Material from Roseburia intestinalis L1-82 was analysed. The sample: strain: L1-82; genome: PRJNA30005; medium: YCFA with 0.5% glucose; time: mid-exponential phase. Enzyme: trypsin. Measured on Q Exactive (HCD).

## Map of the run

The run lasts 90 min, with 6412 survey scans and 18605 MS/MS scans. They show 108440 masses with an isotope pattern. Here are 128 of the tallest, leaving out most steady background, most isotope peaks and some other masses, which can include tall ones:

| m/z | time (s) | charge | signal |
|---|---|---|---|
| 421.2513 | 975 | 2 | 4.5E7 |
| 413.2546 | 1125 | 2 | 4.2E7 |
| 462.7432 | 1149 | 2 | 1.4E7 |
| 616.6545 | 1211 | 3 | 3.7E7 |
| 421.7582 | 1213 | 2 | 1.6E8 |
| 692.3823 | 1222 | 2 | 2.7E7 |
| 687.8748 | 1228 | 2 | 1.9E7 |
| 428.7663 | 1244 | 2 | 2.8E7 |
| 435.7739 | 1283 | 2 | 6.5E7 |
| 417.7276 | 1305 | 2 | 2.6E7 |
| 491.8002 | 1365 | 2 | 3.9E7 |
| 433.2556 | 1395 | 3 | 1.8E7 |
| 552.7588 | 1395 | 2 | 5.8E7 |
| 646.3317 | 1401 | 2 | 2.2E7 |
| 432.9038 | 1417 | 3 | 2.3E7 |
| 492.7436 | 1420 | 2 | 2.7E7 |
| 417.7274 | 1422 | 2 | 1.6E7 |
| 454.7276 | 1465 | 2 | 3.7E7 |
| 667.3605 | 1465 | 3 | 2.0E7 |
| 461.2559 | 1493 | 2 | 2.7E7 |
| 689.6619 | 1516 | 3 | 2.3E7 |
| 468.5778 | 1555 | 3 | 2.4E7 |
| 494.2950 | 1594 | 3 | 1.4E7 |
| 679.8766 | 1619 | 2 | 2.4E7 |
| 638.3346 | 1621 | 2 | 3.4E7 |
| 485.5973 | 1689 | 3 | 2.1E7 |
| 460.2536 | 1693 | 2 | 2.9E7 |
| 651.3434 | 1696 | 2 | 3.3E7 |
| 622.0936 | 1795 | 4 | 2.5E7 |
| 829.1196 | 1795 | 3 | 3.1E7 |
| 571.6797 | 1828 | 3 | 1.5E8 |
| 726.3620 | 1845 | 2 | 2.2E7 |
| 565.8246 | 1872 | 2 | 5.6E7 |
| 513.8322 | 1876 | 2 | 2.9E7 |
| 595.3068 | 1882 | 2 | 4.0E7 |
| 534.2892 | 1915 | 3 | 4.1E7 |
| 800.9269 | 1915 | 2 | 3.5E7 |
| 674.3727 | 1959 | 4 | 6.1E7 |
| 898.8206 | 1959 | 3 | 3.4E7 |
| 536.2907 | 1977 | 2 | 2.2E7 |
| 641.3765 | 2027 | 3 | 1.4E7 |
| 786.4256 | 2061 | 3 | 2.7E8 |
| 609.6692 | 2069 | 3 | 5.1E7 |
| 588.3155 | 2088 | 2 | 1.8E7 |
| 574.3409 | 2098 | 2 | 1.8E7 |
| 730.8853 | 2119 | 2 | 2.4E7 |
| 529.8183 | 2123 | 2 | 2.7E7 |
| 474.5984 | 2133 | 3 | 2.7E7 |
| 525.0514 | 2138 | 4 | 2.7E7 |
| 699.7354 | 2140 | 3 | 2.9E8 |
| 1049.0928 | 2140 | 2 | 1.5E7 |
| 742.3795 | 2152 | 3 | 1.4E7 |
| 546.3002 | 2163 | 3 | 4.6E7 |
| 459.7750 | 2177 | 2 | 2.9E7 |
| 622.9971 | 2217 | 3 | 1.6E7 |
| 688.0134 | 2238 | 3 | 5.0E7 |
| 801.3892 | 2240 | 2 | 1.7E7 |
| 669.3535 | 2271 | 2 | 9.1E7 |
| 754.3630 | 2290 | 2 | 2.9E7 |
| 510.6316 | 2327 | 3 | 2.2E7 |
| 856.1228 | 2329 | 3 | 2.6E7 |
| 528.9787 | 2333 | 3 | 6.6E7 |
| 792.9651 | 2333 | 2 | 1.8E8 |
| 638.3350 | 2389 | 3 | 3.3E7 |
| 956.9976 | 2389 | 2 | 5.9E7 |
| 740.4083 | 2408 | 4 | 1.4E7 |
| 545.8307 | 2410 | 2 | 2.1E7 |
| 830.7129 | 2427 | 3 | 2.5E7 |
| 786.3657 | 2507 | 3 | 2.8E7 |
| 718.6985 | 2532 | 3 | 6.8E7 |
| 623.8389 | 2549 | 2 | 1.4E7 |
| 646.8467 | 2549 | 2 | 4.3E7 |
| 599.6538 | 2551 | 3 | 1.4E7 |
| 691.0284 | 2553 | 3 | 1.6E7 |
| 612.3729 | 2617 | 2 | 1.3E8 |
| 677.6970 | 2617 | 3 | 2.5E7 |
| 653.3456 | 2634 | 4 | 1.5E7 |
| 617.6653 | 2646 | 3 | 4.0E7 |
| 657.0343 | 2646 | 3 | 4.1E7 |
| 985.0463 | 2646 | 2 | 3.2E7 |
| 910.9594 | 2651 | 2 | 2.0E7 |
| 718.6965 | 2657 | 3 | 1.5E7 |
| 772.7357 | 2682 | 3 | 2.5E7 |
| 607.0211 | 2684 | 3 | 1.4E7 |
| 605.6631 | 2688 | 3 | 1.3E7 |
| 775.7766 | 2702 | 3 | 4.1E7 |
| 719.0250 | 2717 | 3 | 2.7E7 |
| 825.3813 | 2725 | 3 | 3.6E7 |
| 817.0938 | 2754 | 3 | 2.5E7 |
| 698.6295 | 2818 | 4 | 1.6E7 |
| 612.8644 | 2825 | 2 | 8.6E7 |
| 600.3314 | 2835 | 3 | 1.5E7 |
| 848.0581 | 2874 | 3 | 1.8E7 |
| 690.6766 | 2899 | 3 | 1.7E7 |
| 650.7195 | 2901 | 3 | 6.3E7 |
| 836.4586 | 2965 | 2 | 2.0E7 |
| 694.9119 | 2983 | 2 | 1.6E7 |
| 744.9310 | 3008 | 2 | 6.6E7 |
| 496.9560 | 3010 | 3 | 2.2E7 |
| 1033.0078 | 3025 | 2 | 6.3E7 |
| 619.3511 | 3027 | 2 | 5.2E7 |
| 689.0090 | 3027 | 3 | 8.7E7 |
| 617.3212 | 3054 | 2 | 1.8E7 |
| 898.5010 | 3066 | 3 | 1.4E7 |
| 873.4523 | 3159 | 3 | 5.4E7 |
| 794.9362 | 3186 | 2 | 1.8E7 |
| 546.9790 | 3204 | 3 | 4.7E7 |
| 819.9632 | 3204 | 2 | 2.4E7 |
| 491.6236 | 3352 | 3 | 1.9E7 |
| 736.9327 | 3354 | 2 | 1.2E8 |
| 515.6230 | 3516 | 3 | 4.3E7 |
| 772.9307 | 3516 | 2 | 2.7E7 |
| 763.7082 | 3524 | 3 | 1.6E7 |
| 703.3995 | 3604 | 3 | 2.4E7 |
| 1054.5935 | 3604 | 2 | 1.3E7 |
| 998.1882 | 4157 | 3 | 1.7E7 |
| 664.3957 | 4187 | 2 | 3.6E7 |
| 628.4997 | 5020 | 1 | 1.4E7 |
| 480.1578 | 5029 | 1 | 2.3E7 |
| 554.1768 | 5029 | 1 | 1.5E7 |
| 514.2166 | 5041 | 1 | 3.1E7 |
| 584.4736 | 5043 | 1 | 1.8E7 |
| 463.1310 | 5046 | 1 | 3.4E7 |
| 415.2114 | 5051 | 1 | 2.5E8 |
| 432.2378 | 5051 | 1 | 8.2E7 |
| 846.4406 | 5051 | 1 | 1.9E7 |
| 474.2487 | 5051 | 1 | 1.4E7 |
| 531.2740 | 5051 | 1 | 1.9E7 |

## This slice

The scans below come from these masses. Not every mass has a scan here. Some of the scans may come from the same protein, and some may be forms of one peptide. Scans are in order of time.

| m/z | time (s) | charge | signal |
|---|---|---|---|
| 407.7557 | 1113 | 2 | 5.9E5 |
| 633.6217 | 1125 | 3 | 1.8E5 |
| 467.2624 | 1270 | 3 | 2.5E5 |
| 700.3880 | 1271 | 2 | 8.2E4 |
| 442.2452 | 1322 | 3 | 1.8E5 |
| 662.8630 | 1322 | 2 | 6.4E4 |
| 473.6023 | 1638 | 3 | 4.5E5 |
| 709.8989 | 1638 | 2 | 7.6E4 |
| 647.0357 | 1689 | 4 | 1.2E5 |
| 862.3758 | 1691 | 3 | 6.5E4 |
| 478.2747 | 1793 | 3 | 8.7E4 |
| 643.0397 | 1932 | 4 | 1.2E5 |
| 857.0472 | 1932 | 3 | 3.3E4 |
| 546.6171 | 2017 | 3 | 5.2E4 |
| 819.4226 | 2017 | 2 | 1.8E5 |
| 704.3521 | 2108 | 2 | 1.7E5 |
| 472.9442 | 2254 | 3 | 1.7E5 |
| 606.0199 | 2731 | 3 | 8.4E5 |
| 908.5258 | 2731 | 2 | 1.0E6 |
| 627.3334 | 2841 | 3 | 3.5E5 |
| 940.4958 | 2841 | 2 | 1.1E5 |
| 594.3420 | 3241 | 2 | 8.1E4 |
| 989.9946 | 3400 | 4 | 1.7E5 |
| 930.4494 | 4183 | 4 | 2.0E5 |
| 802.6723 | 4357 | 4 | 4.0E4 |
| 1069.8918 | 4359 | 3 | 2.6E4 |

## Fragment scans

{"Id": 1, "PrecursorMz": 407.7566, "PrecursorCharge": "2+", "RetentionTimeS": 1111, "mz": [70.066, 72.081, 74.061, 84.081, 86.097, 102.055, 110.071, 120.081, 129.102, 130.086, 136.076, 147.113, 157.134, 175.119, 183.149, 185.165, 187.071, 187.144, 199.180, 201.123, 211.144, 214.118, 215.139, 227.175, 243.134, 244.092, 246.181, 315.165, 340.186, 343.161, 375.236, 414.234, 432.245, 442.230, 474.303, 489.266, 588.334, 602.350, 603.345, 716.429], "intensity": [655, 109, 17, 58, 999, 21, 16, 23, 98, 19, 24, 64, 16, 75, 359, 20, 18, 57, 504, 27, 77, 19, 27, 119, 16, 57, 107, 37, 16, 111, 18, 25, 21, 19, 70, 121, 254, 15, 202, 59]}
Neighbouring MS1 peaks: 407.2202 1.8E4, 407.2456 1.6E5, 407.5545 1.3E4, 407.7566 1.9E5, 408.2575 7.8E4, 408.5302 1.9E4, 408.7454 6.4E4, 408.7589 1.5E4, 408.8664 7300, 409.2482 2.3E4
Possible peptides: {"LIVGGEVK": 0.99}
From: Dihydroorotate dehydrogenase B (NAD(+)), electron transfer subunit (RIL182_01612, C7G818)
What each peak is: 86.097 is imm L/I, 199.180 is a2, 588.334 is y6, 489.266 is y5, 227.175 is b2, 343.161 is int VGGE, 72.081 is imm V, 246.181 is y2, 129.102 is y1-H2O, 147.113 is y1, 84.081 is imm K-NH3, 244.092 is int GGE, 414.234 is y4-H2O, 432.245 is y4, 102.055 is imm E, 214.118 is int VGG, 130.086 is y1-NH3, 187.071 is int GE

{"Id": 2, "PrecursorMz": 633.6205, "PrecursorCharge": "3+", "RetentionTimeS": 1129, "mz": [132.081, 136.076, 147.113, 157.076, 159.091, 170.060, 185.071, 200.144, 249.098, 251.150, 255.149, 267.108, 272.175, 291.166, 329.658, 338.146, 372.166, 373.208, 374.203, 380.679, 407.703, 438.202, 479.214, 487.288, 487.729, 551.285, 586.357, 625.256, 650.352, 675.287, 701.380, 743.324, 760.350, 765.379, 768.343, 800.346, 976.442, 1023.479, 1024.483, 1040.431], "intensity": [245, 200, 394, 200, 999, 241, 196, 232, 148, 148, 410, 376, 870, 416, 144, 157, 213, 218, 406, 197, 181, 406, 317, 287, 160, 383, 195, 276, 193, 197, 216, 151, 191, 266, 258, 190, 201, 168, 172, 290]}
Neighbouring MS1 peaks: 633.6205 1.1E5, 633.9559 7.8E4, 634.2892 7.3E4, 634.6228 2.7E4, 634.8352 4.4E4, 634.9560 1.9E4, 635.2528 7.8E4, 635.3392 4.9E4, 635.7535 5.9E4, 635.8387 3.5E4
Possible peptides: {"WLHEHGVDC[Carbamidomethyl]DVIM[Oxidation]GSK": 0.99}
From: Dihydroorotate dehydrogenase B (NAD(+)), electron transfer subunit (RIL182_01612, C7G818)
What each peak is: 159.091 is imm W, 272.175 is a2, 291.166 is y3, 374.203 is y4-CH4SO, 438.202 is y4, 147.113 is y1, 551.285 is y5, 267.108 is int HE, 1040.431 is y9, 487.288 is y5-CH4SO, 625.256 is b10^2, 765.379 is y7, 768.343 is y14-CH4SO^2, 701.380 is y7-CH4SO, 976.442 is y9-CH4SO, 380.679 is b6^2, 586.357 is y6-CH4SO, 650.352 is y6, 760.350 is b6, 800.346 is y14^2, 487.729 is b8^2, 249.098 is int HE-H2O, 251.150 is int LH

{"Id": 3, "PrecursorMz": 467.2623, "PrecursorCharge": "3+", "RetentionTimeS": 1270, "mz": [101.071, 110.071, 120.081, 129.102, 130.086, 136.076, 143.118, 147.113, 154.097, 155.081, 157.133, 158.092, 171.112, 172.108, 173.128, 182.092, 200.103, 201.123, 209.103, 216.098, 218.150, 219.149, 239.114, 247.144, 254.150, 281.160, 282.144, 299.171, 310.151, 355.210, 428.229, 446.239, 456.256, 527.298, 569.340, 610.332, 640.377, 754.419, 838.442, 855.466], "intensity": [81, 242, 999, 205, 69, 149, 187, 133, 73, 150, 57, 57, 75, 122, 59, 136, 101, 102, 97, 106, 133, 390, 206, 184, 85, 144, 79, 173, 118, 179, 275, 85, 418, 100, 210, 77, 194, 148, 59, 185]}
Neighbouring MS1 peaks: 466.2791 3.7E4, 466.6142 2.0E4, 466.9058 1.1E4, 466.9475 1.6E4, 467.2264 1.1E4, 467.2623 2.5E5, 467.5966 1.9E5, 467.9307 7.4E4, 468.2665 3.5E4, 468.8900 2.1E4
Possible peptides: {"QAVFVTNAITHAK": 0.99}
From: Transcriptional regulator, DeoR family (ROSINTL182_05287, C7G5X8)
What each peak is: 120.081 is imm F, 456.256 is y4, 219.149 is int VF-CO, 428.229 is b4-H2O, 110.071 is imm H, 569.340 is y5, 239.114 is int TH, 129.102 is y1-H2O, 640.377 is y6, 143.118 is int AV-CO, 855.466 is y8, 247.144 is int VF, 355.210 is y3, 299.171 is b3, 754.419 is y7, 281.160 is b3-H2O, 182.092 is b2-H2O, 218.150 is y2, 147.113 is y1, 172.108 is a2, 310.151 is int THA, 216.098 is int TN, 201.123 is y2-NH3, 200.103 is b2, 527.298 is b5-H2O, 209.103 is int HA, 446.239 is b4, 101.071 is a1, 282.144 is b3-NH3, 171.112 is int AV, 130.086 is y1-NH3, 838.442 is y8-NH3

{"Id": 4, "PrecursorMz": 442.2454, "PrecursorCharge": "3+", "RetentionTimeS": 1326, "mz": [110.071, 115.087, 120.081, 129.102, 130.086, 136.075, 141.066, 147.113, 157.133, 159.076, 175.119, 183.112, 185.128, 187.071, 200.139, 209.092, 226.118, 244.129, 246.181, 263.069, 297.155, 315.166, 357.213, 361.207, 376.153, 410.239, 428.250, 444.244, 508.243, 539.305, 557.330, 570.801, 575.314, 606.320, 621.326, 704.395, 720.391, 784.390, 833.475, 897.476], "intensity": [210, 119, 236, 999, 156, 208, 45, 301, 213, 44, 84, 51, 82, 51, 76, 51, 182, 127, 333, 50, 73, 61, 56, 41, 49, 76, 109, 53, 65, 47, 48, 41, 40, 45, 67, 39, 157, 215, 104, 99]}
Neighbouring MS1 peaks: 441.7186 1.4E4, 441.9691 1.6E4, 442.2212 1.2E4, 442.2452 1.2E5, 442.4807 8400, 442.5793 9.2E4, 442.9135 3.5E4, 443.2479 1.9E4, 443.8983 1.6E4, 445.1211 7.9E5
Possible peptides: {"LADKIYLM[Oxidation]DVK": 0.99}
From: Dihydroorotate dehydrogenase B (NAD(+)), electron transfer subunit (RIL182_01612, C7G818)
What each peak is: 129.102 is y1-H2O, 246.181 is y2, 147.113 is y1, 784.390 is y6, 157.133 is a2, 136.075 is imm Y, 720.391 is y6-CH4SO, 130.086 is y1-NH3, 244.129 is int DK, 428.250 is b4, 833.475 is y7-CH4SO, 897.476 is y7, 185.128 is b2, 410.239 is b4-H2O, 621.326 is y5, 508.243 is y4, 315.166 is int ADK, 357.213 is int DKI, 444.244 is y4-CH4SO, 187.071 is int AD, 263.069 is int M[Oxidation]D, 376.153 is int LM[Oxidation]D, 557.330 is y5-CH4SO, 606.320 is y10^2, 159.076 is int AD-CO, 361.207 is y3, 570.801 is y9^2, 704.395 is b6

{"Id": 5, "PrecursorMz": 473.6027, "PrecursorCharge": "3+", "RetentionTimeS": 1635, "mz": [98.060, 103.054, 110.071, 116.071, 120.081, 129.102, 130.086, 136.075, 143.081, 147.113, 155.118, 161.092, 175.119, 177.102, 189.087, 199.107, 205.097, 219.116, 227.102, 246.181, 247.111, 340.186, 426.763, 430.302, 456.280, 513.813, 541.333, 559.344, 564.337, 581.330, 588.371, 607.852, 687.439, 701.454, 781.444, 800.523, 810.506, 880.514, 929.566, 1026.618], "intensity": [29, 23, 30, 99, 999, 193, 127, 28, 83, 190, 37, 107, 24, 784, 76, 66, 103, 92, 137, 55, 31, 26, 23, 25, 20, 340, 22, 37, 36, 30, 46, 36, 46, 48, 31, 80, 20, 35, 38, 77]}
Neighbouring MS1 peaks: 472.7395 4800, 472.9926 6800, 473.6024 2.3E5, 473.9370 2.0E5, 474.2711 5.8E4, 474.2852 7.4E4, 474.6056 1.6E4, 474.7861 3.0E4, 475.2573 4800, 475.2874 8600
Possible peptides: {"GFSTPELKEALVK": 0.99}
From: Transcriptional regulator, DeoR family (ROSINTL182_05287, C7G5X8)
What each peak is: 120.081 is imm F, 177.102 is a2, 513.813 is y9^2, 129.102 is y1-H2O, 147.113 is y1, 227.102 is int PE, 130.086 is y1-NH3, 161.092 is int ST-CO, 205.097 is b2, 800.523 is y7, 1026.618 is y9, 189.087 is int ST, 199.107 is int TP, 246.181 is y2, 687.439 is y6, 929.566 is y8, 559.344 is y5, 564.337 is y10^2, 607.852 is y11^2, 340.186 is int PEL, 430.302 is y4, 541.333 is y5-H2O, 456.280 is y8-H2O^2

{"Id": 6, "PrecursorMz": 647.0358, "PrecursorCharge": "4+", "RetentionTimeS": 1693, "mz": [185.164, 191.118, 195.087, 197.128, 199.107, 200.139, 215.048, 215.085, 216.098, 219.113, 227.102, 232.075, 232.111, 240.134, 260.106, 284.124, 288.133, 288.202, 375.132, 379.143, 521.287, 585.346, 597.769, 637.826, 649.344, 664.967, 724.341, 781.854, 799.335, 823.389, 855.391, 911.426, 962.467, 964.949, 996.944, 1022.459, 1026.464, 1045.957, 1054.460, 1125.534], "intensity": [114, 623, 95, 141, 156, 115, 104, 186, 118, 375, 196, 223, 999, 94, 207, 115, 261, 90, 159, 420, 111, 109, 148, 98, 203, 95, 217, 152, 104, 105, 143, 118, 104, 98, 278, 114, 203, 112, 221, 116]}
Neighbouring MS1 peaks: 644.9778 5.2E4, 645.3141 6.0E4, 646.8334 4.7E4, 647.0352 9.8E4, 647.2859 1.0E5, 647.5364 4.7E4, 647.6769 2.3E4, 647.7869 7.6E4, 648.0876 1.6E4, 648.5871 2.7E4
Possible peptides: {"FAC[Carbamidomethyl]VDGPEFDGHQVDFDQAM[Oxidation]KR": 0.99}
From: Dihydroorotate dehydrogenase B (NAD(+)), electron transfer subunit (RIL182_01612, C7G818)
What each peak is: 232.111 is int C[Carbamidomethyl]V-CO, 191.118 is a2, 379.143 is b3, 219.113 is b2, 996.944 is y17^2, 232.075 is int AC[Carbamidomethyl], 1054.460 is y18^2, 724.341 is y12^2, 260.106 is int C[Carbamidomethyl]V, 1026.464 is y8, 649.344 is y5, 227.102 is int PE, 375.132 is int C[Carbamidomethyl]VD, 199.107 is int PE-CO, 781.854 is y13^2, 855.391 is y14^2, 1125.534 is y9, 284.124 is int GPE, 1022.459 is y18-CH4SO^2, 521.287 is y4, 585.346 is y5-CH4SO, 823.389 is y14-CH4SO^2, 962.467 is y8-CH4SO, 964.949 is y17-CH4SO^2, 664.967 is y17^3, 195.087 is int GH

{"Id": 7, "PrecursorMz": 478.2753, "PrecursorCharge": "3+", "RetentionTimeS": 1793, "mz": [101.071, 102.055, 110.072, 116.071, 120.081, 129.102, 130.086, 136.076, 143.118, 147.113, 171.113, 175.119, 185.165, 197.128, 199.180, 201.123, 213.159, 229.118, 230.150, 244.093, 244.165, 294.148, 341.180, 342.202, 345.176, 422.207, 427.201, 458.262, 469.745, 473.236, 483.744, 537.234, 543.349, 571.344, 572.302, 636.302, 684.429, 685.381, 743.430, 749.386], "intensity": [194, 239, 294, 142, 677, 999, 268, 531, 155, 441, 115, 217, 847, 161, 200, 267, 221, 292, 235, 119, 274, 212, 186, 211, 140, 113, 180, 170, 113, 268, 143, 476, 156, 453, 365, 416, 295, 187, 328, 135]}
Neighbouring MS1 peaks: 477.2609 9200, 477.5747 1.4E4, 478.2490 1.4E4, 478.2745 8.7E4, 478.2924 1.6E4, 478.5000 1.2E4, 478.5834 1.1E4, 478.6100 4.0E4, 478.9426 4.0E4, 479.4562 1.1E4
Possible peptides: {"TKDLLILVDQM[Oxidation]K": 0.99}
From: Dihydroorotate dehydrogenase B (NAD(+)), electron transfer subunit (RIL182_01612, C7G818)
What each peak is: 129.102 is y1-H2O, 537.234 is y4, 571.344 is b5, 147.113 is y1, 636.302 is y5, 572.302 is y5-CH4SO, 684.429 is b6, 130.086 is y1-NH3, 473.236 is y4-CH4SO, 230.150 is b2, 294.148 is y2, 342.202 is int DLL, 101.071 is imm Q, 458.262 is b4, 543.349 is a5, 345.176 is b3, 749.386 is y6, 422.207 is y3

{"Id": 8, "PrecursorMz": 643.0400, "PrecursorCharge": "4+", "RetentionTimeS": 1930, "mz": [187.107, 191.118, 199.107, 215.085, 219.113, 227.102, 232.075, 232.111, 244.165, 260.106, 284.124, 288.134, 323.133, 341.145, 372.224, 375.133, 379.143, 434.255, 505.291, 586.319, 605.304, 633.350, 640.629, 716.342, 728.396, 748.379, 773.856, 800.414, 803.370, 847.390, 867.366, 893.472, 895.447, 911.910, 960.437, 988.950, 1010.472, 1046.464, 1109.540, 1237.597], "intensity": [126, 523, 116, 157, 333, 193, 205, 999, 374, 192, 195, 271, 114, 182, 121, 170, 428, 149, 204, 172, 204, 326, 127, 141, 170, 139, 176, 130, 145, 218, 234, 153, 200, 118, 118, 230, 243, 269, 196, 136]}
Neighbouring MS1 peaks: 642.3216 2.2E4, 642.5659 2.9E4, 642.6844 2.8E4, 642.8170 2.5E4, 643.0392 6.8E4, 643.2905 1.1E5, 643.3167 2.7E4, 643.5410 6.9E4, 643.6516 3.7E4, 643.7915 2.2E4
Against scan 6, this peptide measures about 15.98 Da lighter. The peaks in common include that scan's b2 and b3. Shifted by that mass, divided by the ion's charge: that scan's y4 to 505.291, y5 to 633.350, y8 to 1010.472, y9 to 1109.540, y12^2 to 716.342.
Possible peptides: {"FAC[Carbamidomethyl]VDGPEFDGHQVDFDQAMKR": 0.99}
From: Dihydroorotate dehydrogenase B (NAD(+)), electron transfer subunit (RIL182_01612, C7G818)
What each peak is: 232.111 is int C[Carbamidomethyl]V-CO, 191.118 is a2, 379.143 is b3, 219.113 is b2, 633.350 is y5, 1046.464 is y18^2, 1010.472 is y8, 988.950 is y17^2, 847.390 is y14^2, 232.075 is int AC[Carbamidomethyl], 505.291 is y4, 895.447 is y7, 1109.540 is y9, 284.124 is int GPE, 227.102 is int PE, 260.106 is int C[Carbamidomethyl]V, 773.856 is y13^2, 375.133 is int C[Carbamidomethyl]VD, 434.255 is y3, 716.342 is y12^2, 748.379 is y6, 1237.597 is y10, 640.629 is y16^3, 960.437 is y16^2, 911.910 is y15^2, 199.107 is int PE-CO

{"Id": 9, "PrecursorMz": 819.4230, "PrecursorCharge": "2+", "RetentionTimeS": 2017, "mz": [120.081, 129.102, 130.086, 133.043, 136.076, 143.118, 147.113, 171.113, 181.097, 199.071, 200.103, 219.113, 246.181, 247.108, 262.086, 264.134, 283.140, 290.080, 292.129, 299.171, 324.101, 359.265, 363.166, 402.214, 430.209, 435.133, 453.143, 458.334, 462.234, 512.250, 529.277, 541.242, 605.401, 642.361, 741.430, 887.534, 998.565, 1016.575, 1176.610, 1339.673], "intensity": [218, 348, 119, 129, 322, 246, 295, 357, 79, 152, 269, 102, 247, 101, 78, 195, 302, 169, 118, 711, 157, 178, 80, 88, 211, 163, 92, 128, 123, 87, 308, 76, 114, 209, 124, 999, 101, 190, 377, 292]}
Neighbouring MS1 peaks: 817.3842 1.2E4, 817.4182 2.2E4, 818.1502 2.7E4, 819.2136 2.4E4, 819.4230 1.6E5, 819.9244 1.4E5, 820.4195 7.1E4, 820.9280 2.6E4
Possible peptides: {"VAQYC[Carbamidomethyl]EPGQFVIVK": 0.99}
From: Dihydroorotate dehydrogenase B (NAD(+)), electron transfer subunit (RIL182_01612, C7G818)
What each peak is: 887.534 is y8, 299.171 is b3, 1176.610 is y10, 171.113 is b2, 129.102 is y1-H2O, 136.076 is imm Y, 529.277 is int PGQFV, 283.140 is int PGQ, 147.113 is y1, 1339.673 is y11, 200.103 is int AQ, 246.181 is y2, 143.118 is a2, 120.081 is imm F, 430.209 is int PGQF, 642.361 is int PGQFVI, 264.134 is int QY-CO, 1016.575 is y9, 359.265 is y3, 290.080 is int C[Carbamidomethyl]E, 435.133 is int YC[Carbamidomethyl]E-H2O, 324.101 is int YC[Carbamidomethyl], 133.043 is imm C(cam), 458.334 is y4, 462.234 is b4, 130.086 is y1-NH3, 292.129 is int QY, 605.401 is y5, 998.565 is y9-H2O, 453.143 is int YC[Carbamidomethyl]E, 363.166 is int AQY, 262.086 is int C[Carbamidomethyl]E-CO

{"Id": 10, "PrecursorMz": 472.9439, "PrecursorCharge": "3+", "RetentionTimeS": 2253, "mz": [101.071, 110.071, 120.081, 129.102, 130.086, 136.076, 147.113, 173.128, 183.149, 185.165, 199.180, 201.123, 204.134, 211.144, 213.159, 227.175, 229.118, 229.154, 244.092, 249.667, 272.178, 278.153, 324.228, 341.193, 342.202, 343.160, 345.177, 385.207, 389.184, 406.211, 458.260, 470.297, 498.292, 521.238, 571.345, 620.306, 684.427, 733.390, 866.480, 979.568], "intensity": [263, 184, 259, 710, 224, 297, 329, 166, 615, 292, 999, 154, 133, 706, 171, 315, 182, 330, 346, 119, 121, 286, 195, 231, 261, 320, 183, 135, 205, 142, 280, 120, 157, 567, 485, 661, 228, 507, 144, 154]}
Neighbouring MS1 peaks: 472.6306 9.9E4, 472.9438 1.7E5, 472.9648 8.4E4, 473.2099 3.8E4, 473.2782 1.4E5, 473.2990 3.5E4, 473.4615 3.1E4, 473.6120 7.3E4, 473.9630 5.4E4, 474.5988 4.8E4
Against scan 7, this peptide measures about 15.99 Da lighter. Shared peaks include that scan's b3, b4, b5, b6 and y1. Shifted by that mass: scan 7's y2 to 278.153, y3 to 406.211, y4 to 521.238, y5 to 620.306, y6 to 733.390.
Possible peptides: {"TKDLLILVDQMK": 0.99}
From: Dihydroorotate dehydrogenase B (NAD(+)), electron transfer subunit (RIL182_01612, C7G818)
What each peak is: 129.102 is y1-H2O, 620.306 is y5, 521.238 is y4, 733.390 is y6, 571.345 is b5, 147.113 is y1, 343.160 is int VDQ, 278.153 is y2, 458.260 is b4, 101.071 is imm Q, 342.202 is int DLL, 684.427 is b6, 130.086 is y1-NH3, 389.184 is y3-NH3, 345.177 is b3, 406.211 is y3, 470.297 is int KDLL
Probable co-eluting peptide: LIPLIINNALHGK, charge 3, m/z 472.63; its peaks: 204.134 is y2, 227.175 is b2, 324.228 is b3, 341.193 is y3, 866.480 is y8, 979.568 is y9

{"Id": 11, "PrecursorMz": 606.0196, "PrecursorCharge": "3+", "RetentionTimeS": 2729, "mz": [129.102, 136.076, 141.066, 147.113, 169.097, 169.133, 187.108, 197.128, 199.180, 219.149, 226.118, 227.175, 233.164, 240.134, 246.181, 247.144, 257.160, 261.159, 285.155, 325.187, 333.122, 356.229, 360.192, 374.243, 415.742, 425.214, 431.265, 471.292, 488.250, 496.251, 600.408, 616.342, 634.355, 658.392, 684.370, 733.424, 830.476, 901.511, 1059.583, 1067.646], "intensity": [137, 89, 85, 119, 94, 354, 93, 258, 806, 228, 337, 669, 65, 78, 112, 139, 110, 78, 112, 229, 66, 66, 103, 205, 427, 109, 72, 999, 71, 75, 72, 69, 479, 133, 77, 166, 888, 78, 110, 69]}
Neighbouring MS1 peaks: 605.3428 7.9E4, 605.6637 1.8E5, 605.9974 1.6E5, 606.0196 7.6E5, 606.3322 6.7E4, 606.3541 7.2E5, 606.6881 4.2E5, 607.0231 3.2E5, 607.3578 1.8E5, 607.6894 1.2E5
Possible peptides: {"ILFVAGGVGTAPVYPQVK": 0.99}
From: Dihydroorotate dehydrogenase B (NAD(+)), electron transfer subunit (RIL182_01612, C7G818)
What each peak is: 471.292 is y4, 830.476 is y7, 199.180 is a2, 227.175 is b2, 634.355 is y5, 415.742 is y7^2, 169.133 is int PV-CO, 226.118 is int PQ, 197.128 is int PV, 325.187 is int PQV, 219.149 is int FV-CO, 374.243 is b3, 733.424 is y6, 247.144 is int FV, 129.102 is y1-H2O, 658.392 is b7, 147.113 is y1, 285.155 is int VAGG, 246.181 is y2, 1059.583 is y10, 360.192 is int PVY, 169.097 is int AP, 136.076 is imm Y, 261.159 is int LF, 901.511 is y8, 684.370 is int PVYPQV, 431.265 is int LFVA, 488.250 is int VYPQ, 356.229 is b3-H2O, 233.164 is int LF-CO

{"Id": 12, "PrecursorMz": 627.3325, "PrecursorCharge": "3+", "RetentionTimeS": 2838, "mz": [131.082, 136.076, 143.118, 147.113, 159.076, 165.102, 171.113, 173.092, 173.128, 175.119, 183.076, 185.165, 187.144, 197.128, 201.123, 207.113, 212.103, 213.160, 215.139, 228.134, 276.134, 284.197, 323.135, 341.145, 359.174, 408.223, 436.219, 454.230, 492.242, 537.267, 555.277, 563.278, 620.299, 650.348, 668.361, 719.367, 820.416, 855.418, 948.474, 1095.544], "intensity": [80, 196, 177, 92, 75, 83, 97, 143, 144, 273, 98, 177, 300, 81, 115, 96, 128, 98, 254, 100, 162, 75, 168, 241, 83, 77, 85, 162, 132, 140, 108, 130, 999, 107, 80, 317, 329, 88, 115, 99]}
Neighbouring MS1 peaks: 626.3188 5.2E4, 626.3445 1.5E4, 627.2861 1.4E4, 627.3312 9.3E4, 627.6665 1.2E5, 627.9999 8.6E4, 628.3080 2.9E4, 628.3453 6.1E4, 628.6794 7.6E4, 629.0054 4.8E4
Possible peptides: {"EAGTITIVFQTVGASTER": 0.90}
From: Dihydroorotate dehydrogenase B (NAD(+)), electron transfer subunit (RIL182_01612, C7G818)
What each peak is: 620.299 is y6, 820.416 is y8, 719.367 is y7, 187.144 is int TI-CO, 175.119 is y1, 215.139 is int TI, 341.145 is b4-H2O, 185.165 is int IV-CO, 454.230 is b5-H2O, 276.134 is int FQ, 173.128 is int TV-CO, 173.092 is a2, 492.242 is y4, 563.278 is y5, 948.474 is y9, 201.123 is int TV, 555.277 is b6-H2O, 228.134 is int VGA, 1095.544 is y10, 183.076 is b2-H2O, 213.160 is int IV, 197.128 is int TI-H2O, 668.361 is b7-H2O, 131.082 is int GT-CO, 159.076 is int GT

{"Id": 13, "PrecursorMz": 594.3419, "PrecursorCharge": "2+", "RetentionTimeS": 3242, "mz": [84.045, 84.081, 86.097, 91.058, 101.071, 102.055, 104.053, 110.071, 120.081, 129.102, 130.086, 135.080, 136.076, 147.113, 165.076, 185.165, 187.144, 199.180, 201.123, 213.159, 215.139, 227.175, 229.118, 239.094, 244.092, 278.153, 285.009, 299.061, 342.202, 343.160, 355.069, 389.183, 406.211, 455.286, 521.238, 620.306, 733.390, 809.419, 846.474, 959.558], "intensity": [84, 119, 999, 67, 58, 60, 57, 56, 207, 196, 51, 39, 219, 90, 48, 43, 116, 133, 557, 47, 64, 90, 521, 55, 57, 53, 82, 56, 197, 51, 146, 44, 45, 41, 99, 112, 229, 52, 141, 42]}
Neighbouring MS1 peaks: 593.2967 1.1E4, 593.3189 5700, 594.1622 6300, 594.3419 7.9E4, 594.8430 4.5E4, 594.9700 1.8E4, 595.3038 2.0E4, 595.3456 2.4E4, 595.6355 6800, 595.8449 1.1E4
Relative to scan 10, the neutral mass is about 229.14 Da lighter. The peaks in common include scan 10's y1, y2, y3, y4, y5 and y6. Moved by the same mass: that scan's b4 to 229.118 (b2 here), b5 to 342.202 (b3 here), b6 to 455.286 (b4 here).
Possible peptides: {"DLLILVDQMK": 0.99}
From: Dihydroorotate dehydrogenase B (NAD(+)), electron transfer subunit (RIL182_01612, C7G818)
What each peak is: 86.097 is imm L/I, 201.123 is a2, 229.118 is b2, 733.390 is y6, 342.202 is b3, 129.102 is y1-H2O, 846.474 is y7, 199.180 is int LL-CO, 84.081 is imm K-NH3, 620.306 is y5, 521.238 is y4, 227.175 is int LL, 147.113 is y1, 84.045 is imm Q-NH3, 101.071 is imm Q, 244.092 is int DQ, 104.053 is imm M, 278.153 is y2, 130.086 is y1-NH3, 343.160 is int VDQ, 213.159 is int LV, 406.211 is y3, 389.183 is y3-NH3, 185.165 is int LV-CO, 959.558 is y8, 455.286 is b4

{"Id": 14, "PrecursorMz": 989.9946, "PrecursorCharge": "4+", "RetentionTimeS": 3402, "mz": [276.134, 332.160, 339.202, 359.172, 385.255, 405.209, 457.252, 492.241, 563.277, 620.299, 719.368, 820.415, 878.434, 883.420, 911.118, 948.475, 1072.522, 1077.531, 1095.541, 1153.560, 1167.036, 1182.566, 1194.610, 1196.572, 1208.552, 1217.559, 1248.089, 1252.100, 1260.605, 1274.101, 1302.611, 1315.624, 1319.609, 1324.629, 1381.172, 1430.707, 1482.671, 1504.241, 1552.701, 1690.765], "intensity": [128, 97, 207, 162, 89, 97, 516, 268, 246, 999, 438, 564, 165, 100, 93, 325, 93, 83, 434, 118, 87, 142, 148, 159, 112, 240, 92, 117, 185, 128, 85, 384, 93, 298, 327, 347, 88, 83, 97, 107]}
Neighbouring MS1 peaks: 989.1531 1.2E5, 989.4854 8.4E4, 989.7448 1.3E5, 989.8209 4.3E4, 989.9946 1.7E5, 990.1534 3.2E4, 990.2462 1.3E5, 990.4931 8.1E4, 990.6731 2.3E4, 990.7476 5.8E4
Possible peptides: {"IDEEGERIPLTIC[Carbamidomethyl]DYDREAGTITIVFQTVGASTER picked at isotope +2": 0.90}
From: Dihydroorotate dehydrogenase B (NAD(+)), electron transfer subunit (RIL182_01612, C7G818)
What each peak is: 620.299 is y6, 820.415 is y8, 719.368 is y7, 1095.541 is y10, 1315.624 is b23-H2O^2, 1430.707 is b25^2, 1381.172 is b24^2, 948.475 is y9, 1324.629 is b23^2, 492.241 is y4, 563.277 is y5, 1217.559 is b21^2, 1194.610 is y11, 276.134 is int FQ, 1274.101 is b22^2, 1208.552 is b21-H2O^2, 883.420 is b23^3, 405.209 is y3, 1167.036 is b20^2, 1504.241 is b26^2, 1077.531 is y10-H2O

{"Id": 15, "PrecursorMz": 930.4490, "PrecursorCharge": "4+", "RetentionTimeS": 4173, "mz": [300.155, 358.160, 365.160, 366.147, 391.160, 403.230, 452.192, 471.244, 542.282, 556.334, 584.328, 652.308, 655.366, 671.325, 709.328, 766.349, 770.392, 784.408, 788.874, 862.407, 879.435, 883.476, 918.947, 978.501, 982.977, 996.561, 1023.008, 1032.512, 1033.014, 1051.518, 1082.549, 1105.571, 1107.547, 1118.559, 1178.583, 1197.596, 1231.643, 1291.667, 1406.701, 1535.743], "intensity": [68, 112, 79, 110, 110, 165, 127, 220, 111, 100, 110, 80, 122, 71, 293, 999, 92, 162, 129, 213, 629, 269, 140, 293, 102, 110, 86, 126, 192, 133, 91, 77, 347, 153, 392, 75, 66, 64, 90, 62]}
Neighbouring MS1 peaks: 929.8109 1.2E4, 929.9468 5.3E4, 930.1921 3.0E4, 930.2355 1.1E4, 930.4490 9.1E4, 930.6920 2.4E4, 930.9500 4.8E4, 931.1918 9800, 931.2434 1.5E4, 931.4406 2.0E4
Possible peptides: {"MAYLQEGDAFQDFVGPLGC[Carbamidomethyl]ASDLIDEDIEELKK picked at isotope +2": 0.55}
From: Dihydroorotate dehydrogenase B (NAD(+)), electron transfer subunit (RIL182_01612, C7G818), if the peptide is right
What each peak is: 1118.559 is y9, 1051.518 is y19^2, 366.147 is b3, 1023.008 is y18^2, 1231.643 is y10

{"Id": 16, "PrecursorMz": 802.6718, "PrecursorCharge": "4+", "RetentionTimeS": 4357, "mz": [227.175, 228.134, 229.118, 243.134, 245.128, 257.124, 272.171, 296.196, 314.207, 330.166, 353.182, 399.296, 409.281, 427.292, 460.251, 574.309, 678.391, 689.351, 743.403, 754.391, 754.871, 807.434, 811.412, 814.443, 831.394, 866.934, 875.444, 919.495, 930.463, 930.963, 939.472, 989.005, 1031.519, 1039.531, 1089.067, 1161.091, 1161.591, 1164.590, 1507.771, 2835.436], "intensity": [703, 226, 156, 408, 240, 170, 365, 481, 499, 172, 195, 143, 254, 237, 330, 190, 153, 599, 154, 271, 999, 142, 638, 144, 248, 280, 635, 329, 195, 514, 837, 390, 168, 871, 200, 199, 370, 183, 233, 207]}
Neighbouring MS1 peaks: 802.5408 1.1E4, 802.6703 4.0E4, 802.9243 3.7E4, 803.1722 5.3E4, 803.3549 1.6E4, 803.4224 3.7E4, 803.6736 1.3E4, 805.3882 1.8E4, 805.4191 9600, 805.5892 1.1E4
Possible peptides: {"ILSILESMGSVTVQQLMTELDASESTIRR": 0.99}
From: Transcriptional regulator, DeoR family (ROSINTL182_05287, C7G5X8)
What each peak is: 754.871 is y13^2, 1039.531 is y18^2, 939.472 is y16^2, 227.175 is b2, 811.412 is y14^2, 875.444 is y15^2, 689.351 is y12^2, 930.963 is y16-NH3^2, 314.207 is b3, 296.196 is b3-H2O, 243.134 is int LE, 989.005 is y17^2, 1161.591 is y21^2+i, 460.251 is y8^2, 919.495 is y8, 866.934 is y15-NH3^2, 409.281 is b4-H2O, 427.292 is b4, 228.134 is int VQ, 1089.067 is y19^2, 1161.091 is y21^2, 930.463 is y16-H2O^2, 574.309 is y10^2, 330.166 is int LES, 257.124 is int QQ, 229.118 is int LD, 399.296 is a4

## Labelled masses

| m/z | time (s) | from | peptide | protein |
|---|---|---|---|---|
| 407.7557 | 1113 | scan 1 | LIVGGEVK | Dihydroorotate dehydrogenase B (NAD(+)), electron transfer subunit (C7G818) |
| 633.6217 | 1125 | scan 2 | WLHEHGVDC[Carbamidomethyl]DVIM[Oxidation]GSK | Dihydroorotate dehydrogenase B (NAD(+)), electron transfer subunit (C7G818) |
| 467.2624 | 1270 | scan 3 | QAVFVTNAITHAK | Transcriptional regulator, DeoR family (C7G5X8) |
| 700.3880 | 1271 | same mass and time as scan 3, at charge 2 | QAVFVTNAITHAK | Transcriptional regulator, DeoR family (C7G5X8) |
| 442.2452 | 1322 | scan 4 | LADKIYLM[Oxidation]DVK | Dihydroorotate dehydrogenase B (NAD(+)), electron transfer subunit (C7G818) |
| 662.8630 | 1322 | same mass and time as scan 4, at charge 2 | LADKIYLM[Oxidation]DVK | Dihydroorotate dehydrogenase B (NAD(+)), electron transfer subunit (C7G818) |
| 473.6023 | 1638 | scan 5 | GFSTPELKEALVK | Transcriptional regulator, DeoR family (C7G5X8) |
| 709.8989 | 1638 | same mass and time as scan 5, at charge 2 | GFSTPELKEALVK | Transcriptional regulator, DeoR family (C7G5X8) |
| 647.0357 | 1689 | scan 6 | FAC[Carbamidomethyl]VDGPEFDGHQVDFDQAM[Oxidation]KR | Dihydroorotate dehydrogenase B (NAD(+)), electron transfer subunit (C7G818) |
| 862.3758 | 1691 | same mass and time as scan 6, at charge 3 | FAC[Carbamidomethyl]VDGPEFDGHQVDFDQAM[Oxidation]KR | Dihydroorotate dehydrogenase B (NAD(+)), electron transfer subunit (C7G818) |
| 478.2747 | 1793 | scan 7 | TKDLLILVDQM[Oxidation]K | Dihydroorotate dehydrogenase B (NAD(+)), electron transfer subunit (C7G818) |
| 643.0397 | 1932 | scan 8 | FAC[Carbamidomethyl]VDGPEFDGHQVDFDQAMKR | Dihydroorotate dehydrogenase B (NAD(+)), electron transfer subunit (C7G818) |
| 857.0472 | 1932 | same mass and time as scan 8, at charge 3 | FAC[Carbamidomethyl]VDGPEFDGHQVDFDQAMKR | Dihydroorotate dehydrogenase B (NAD(+)), electron transfer subunit (C7G818) |
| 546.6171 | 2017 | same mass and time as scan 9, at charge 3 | VAQYC[Carbamidomethyl]EPGQFVIVK | Dihydroorotate dehydrogenase B (NAD(+)), electron transfer subunit (C7G818) |
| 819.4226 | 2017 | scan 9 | VAQYC[Carbamidomethyl]EPGQFVIVK | Dihydroorotate dehydrogenase B (NAD(+)), electron transfer subunit (C7G818) |
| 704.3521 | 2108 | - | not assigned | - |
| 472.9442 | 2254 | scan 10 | TKDLLILVDQMK | Dihydroorotate dehydrogenase B (NAD(+)), electron transfer subunit (C7G818) |
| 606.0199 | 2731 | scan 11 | ILFVAGGVGTAPVYPQVK | Dihydroorotate dehydrogenase B (NAD(+)), electron transfer subunit (C7G818) |
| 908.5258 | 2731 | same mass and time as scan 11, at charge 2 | ILFVAGGVGTAPVYPQVK | Dihydroorotate dehydrogenase B (NAD(+)), electron transfer subunit (C7G818) |
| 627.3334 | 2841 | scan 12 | EAGTITIVFQTVGASTER | Dihydroorotate dehydrogenase B (NAD(+)), electron transfer subunit (C7G818) |
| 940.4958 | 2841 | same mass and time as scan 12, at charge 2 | EAGTITIVFQTVGASTER | Dihydroorotate dehydrogenase B (NAD(+)), electron transfer subunit (C7G818) |
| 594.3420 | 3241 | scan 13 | DLLILVDQMK | Dihydroorotate dehydrogenase B (NAD(+)), electron transfer subunit (C7G818) |
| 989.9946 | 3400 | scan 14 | IDEEGERIPLTIC[Carbamidomethyl]DYDREAGTITIVFQTVGASTER picked at isotope +2 | Dihydroorotate dehydrogenase B (NAD(+)), electron transfer subunit (C7G818) |
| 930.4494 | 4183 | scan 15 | MAYLQEGDAFQDFVGPLGC[Carbamidomethyl]ASDLIDEDIEELKK picked at isotope +2 (uncertain) | Dihydroorotate dehydrogenase B (NAD(+)), electron transfer subunit (C7G818), if the peptide is right |
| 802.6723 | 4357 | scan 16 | ILSILESMGSVTVQQLMTELDASESTIRR | Transcriptional regulator, DeoR family (C7G5X8) |
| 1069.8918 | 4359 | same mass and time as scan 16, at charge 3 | ILSILESMGSVTVQQLMTELDASESTIRR | Transcriptional regulator, DeoR family (C7G5X8) |

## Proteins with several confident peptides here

- Scans 1, 2, 4, 6, 7, 8, 9, 10, 11, 12, 13 and 14: 10 peptides of Dihydroorotate dehydrogenase B (NAD(+)), electron transfer subunit (RIL182_01612, C7G818). These scans cover residues 10-20, 24-72, 108-153 and 234-263 of its 292 residues. Scan 15 may belong here too.
- Scans 3, 5 and 16: 3 peptides of Transcriptional regulator, DeoR family (ROSINTL182_05287, C7G5X8). These scans cover residues 18-46, 125-137 and 189-201 of its 255 residues.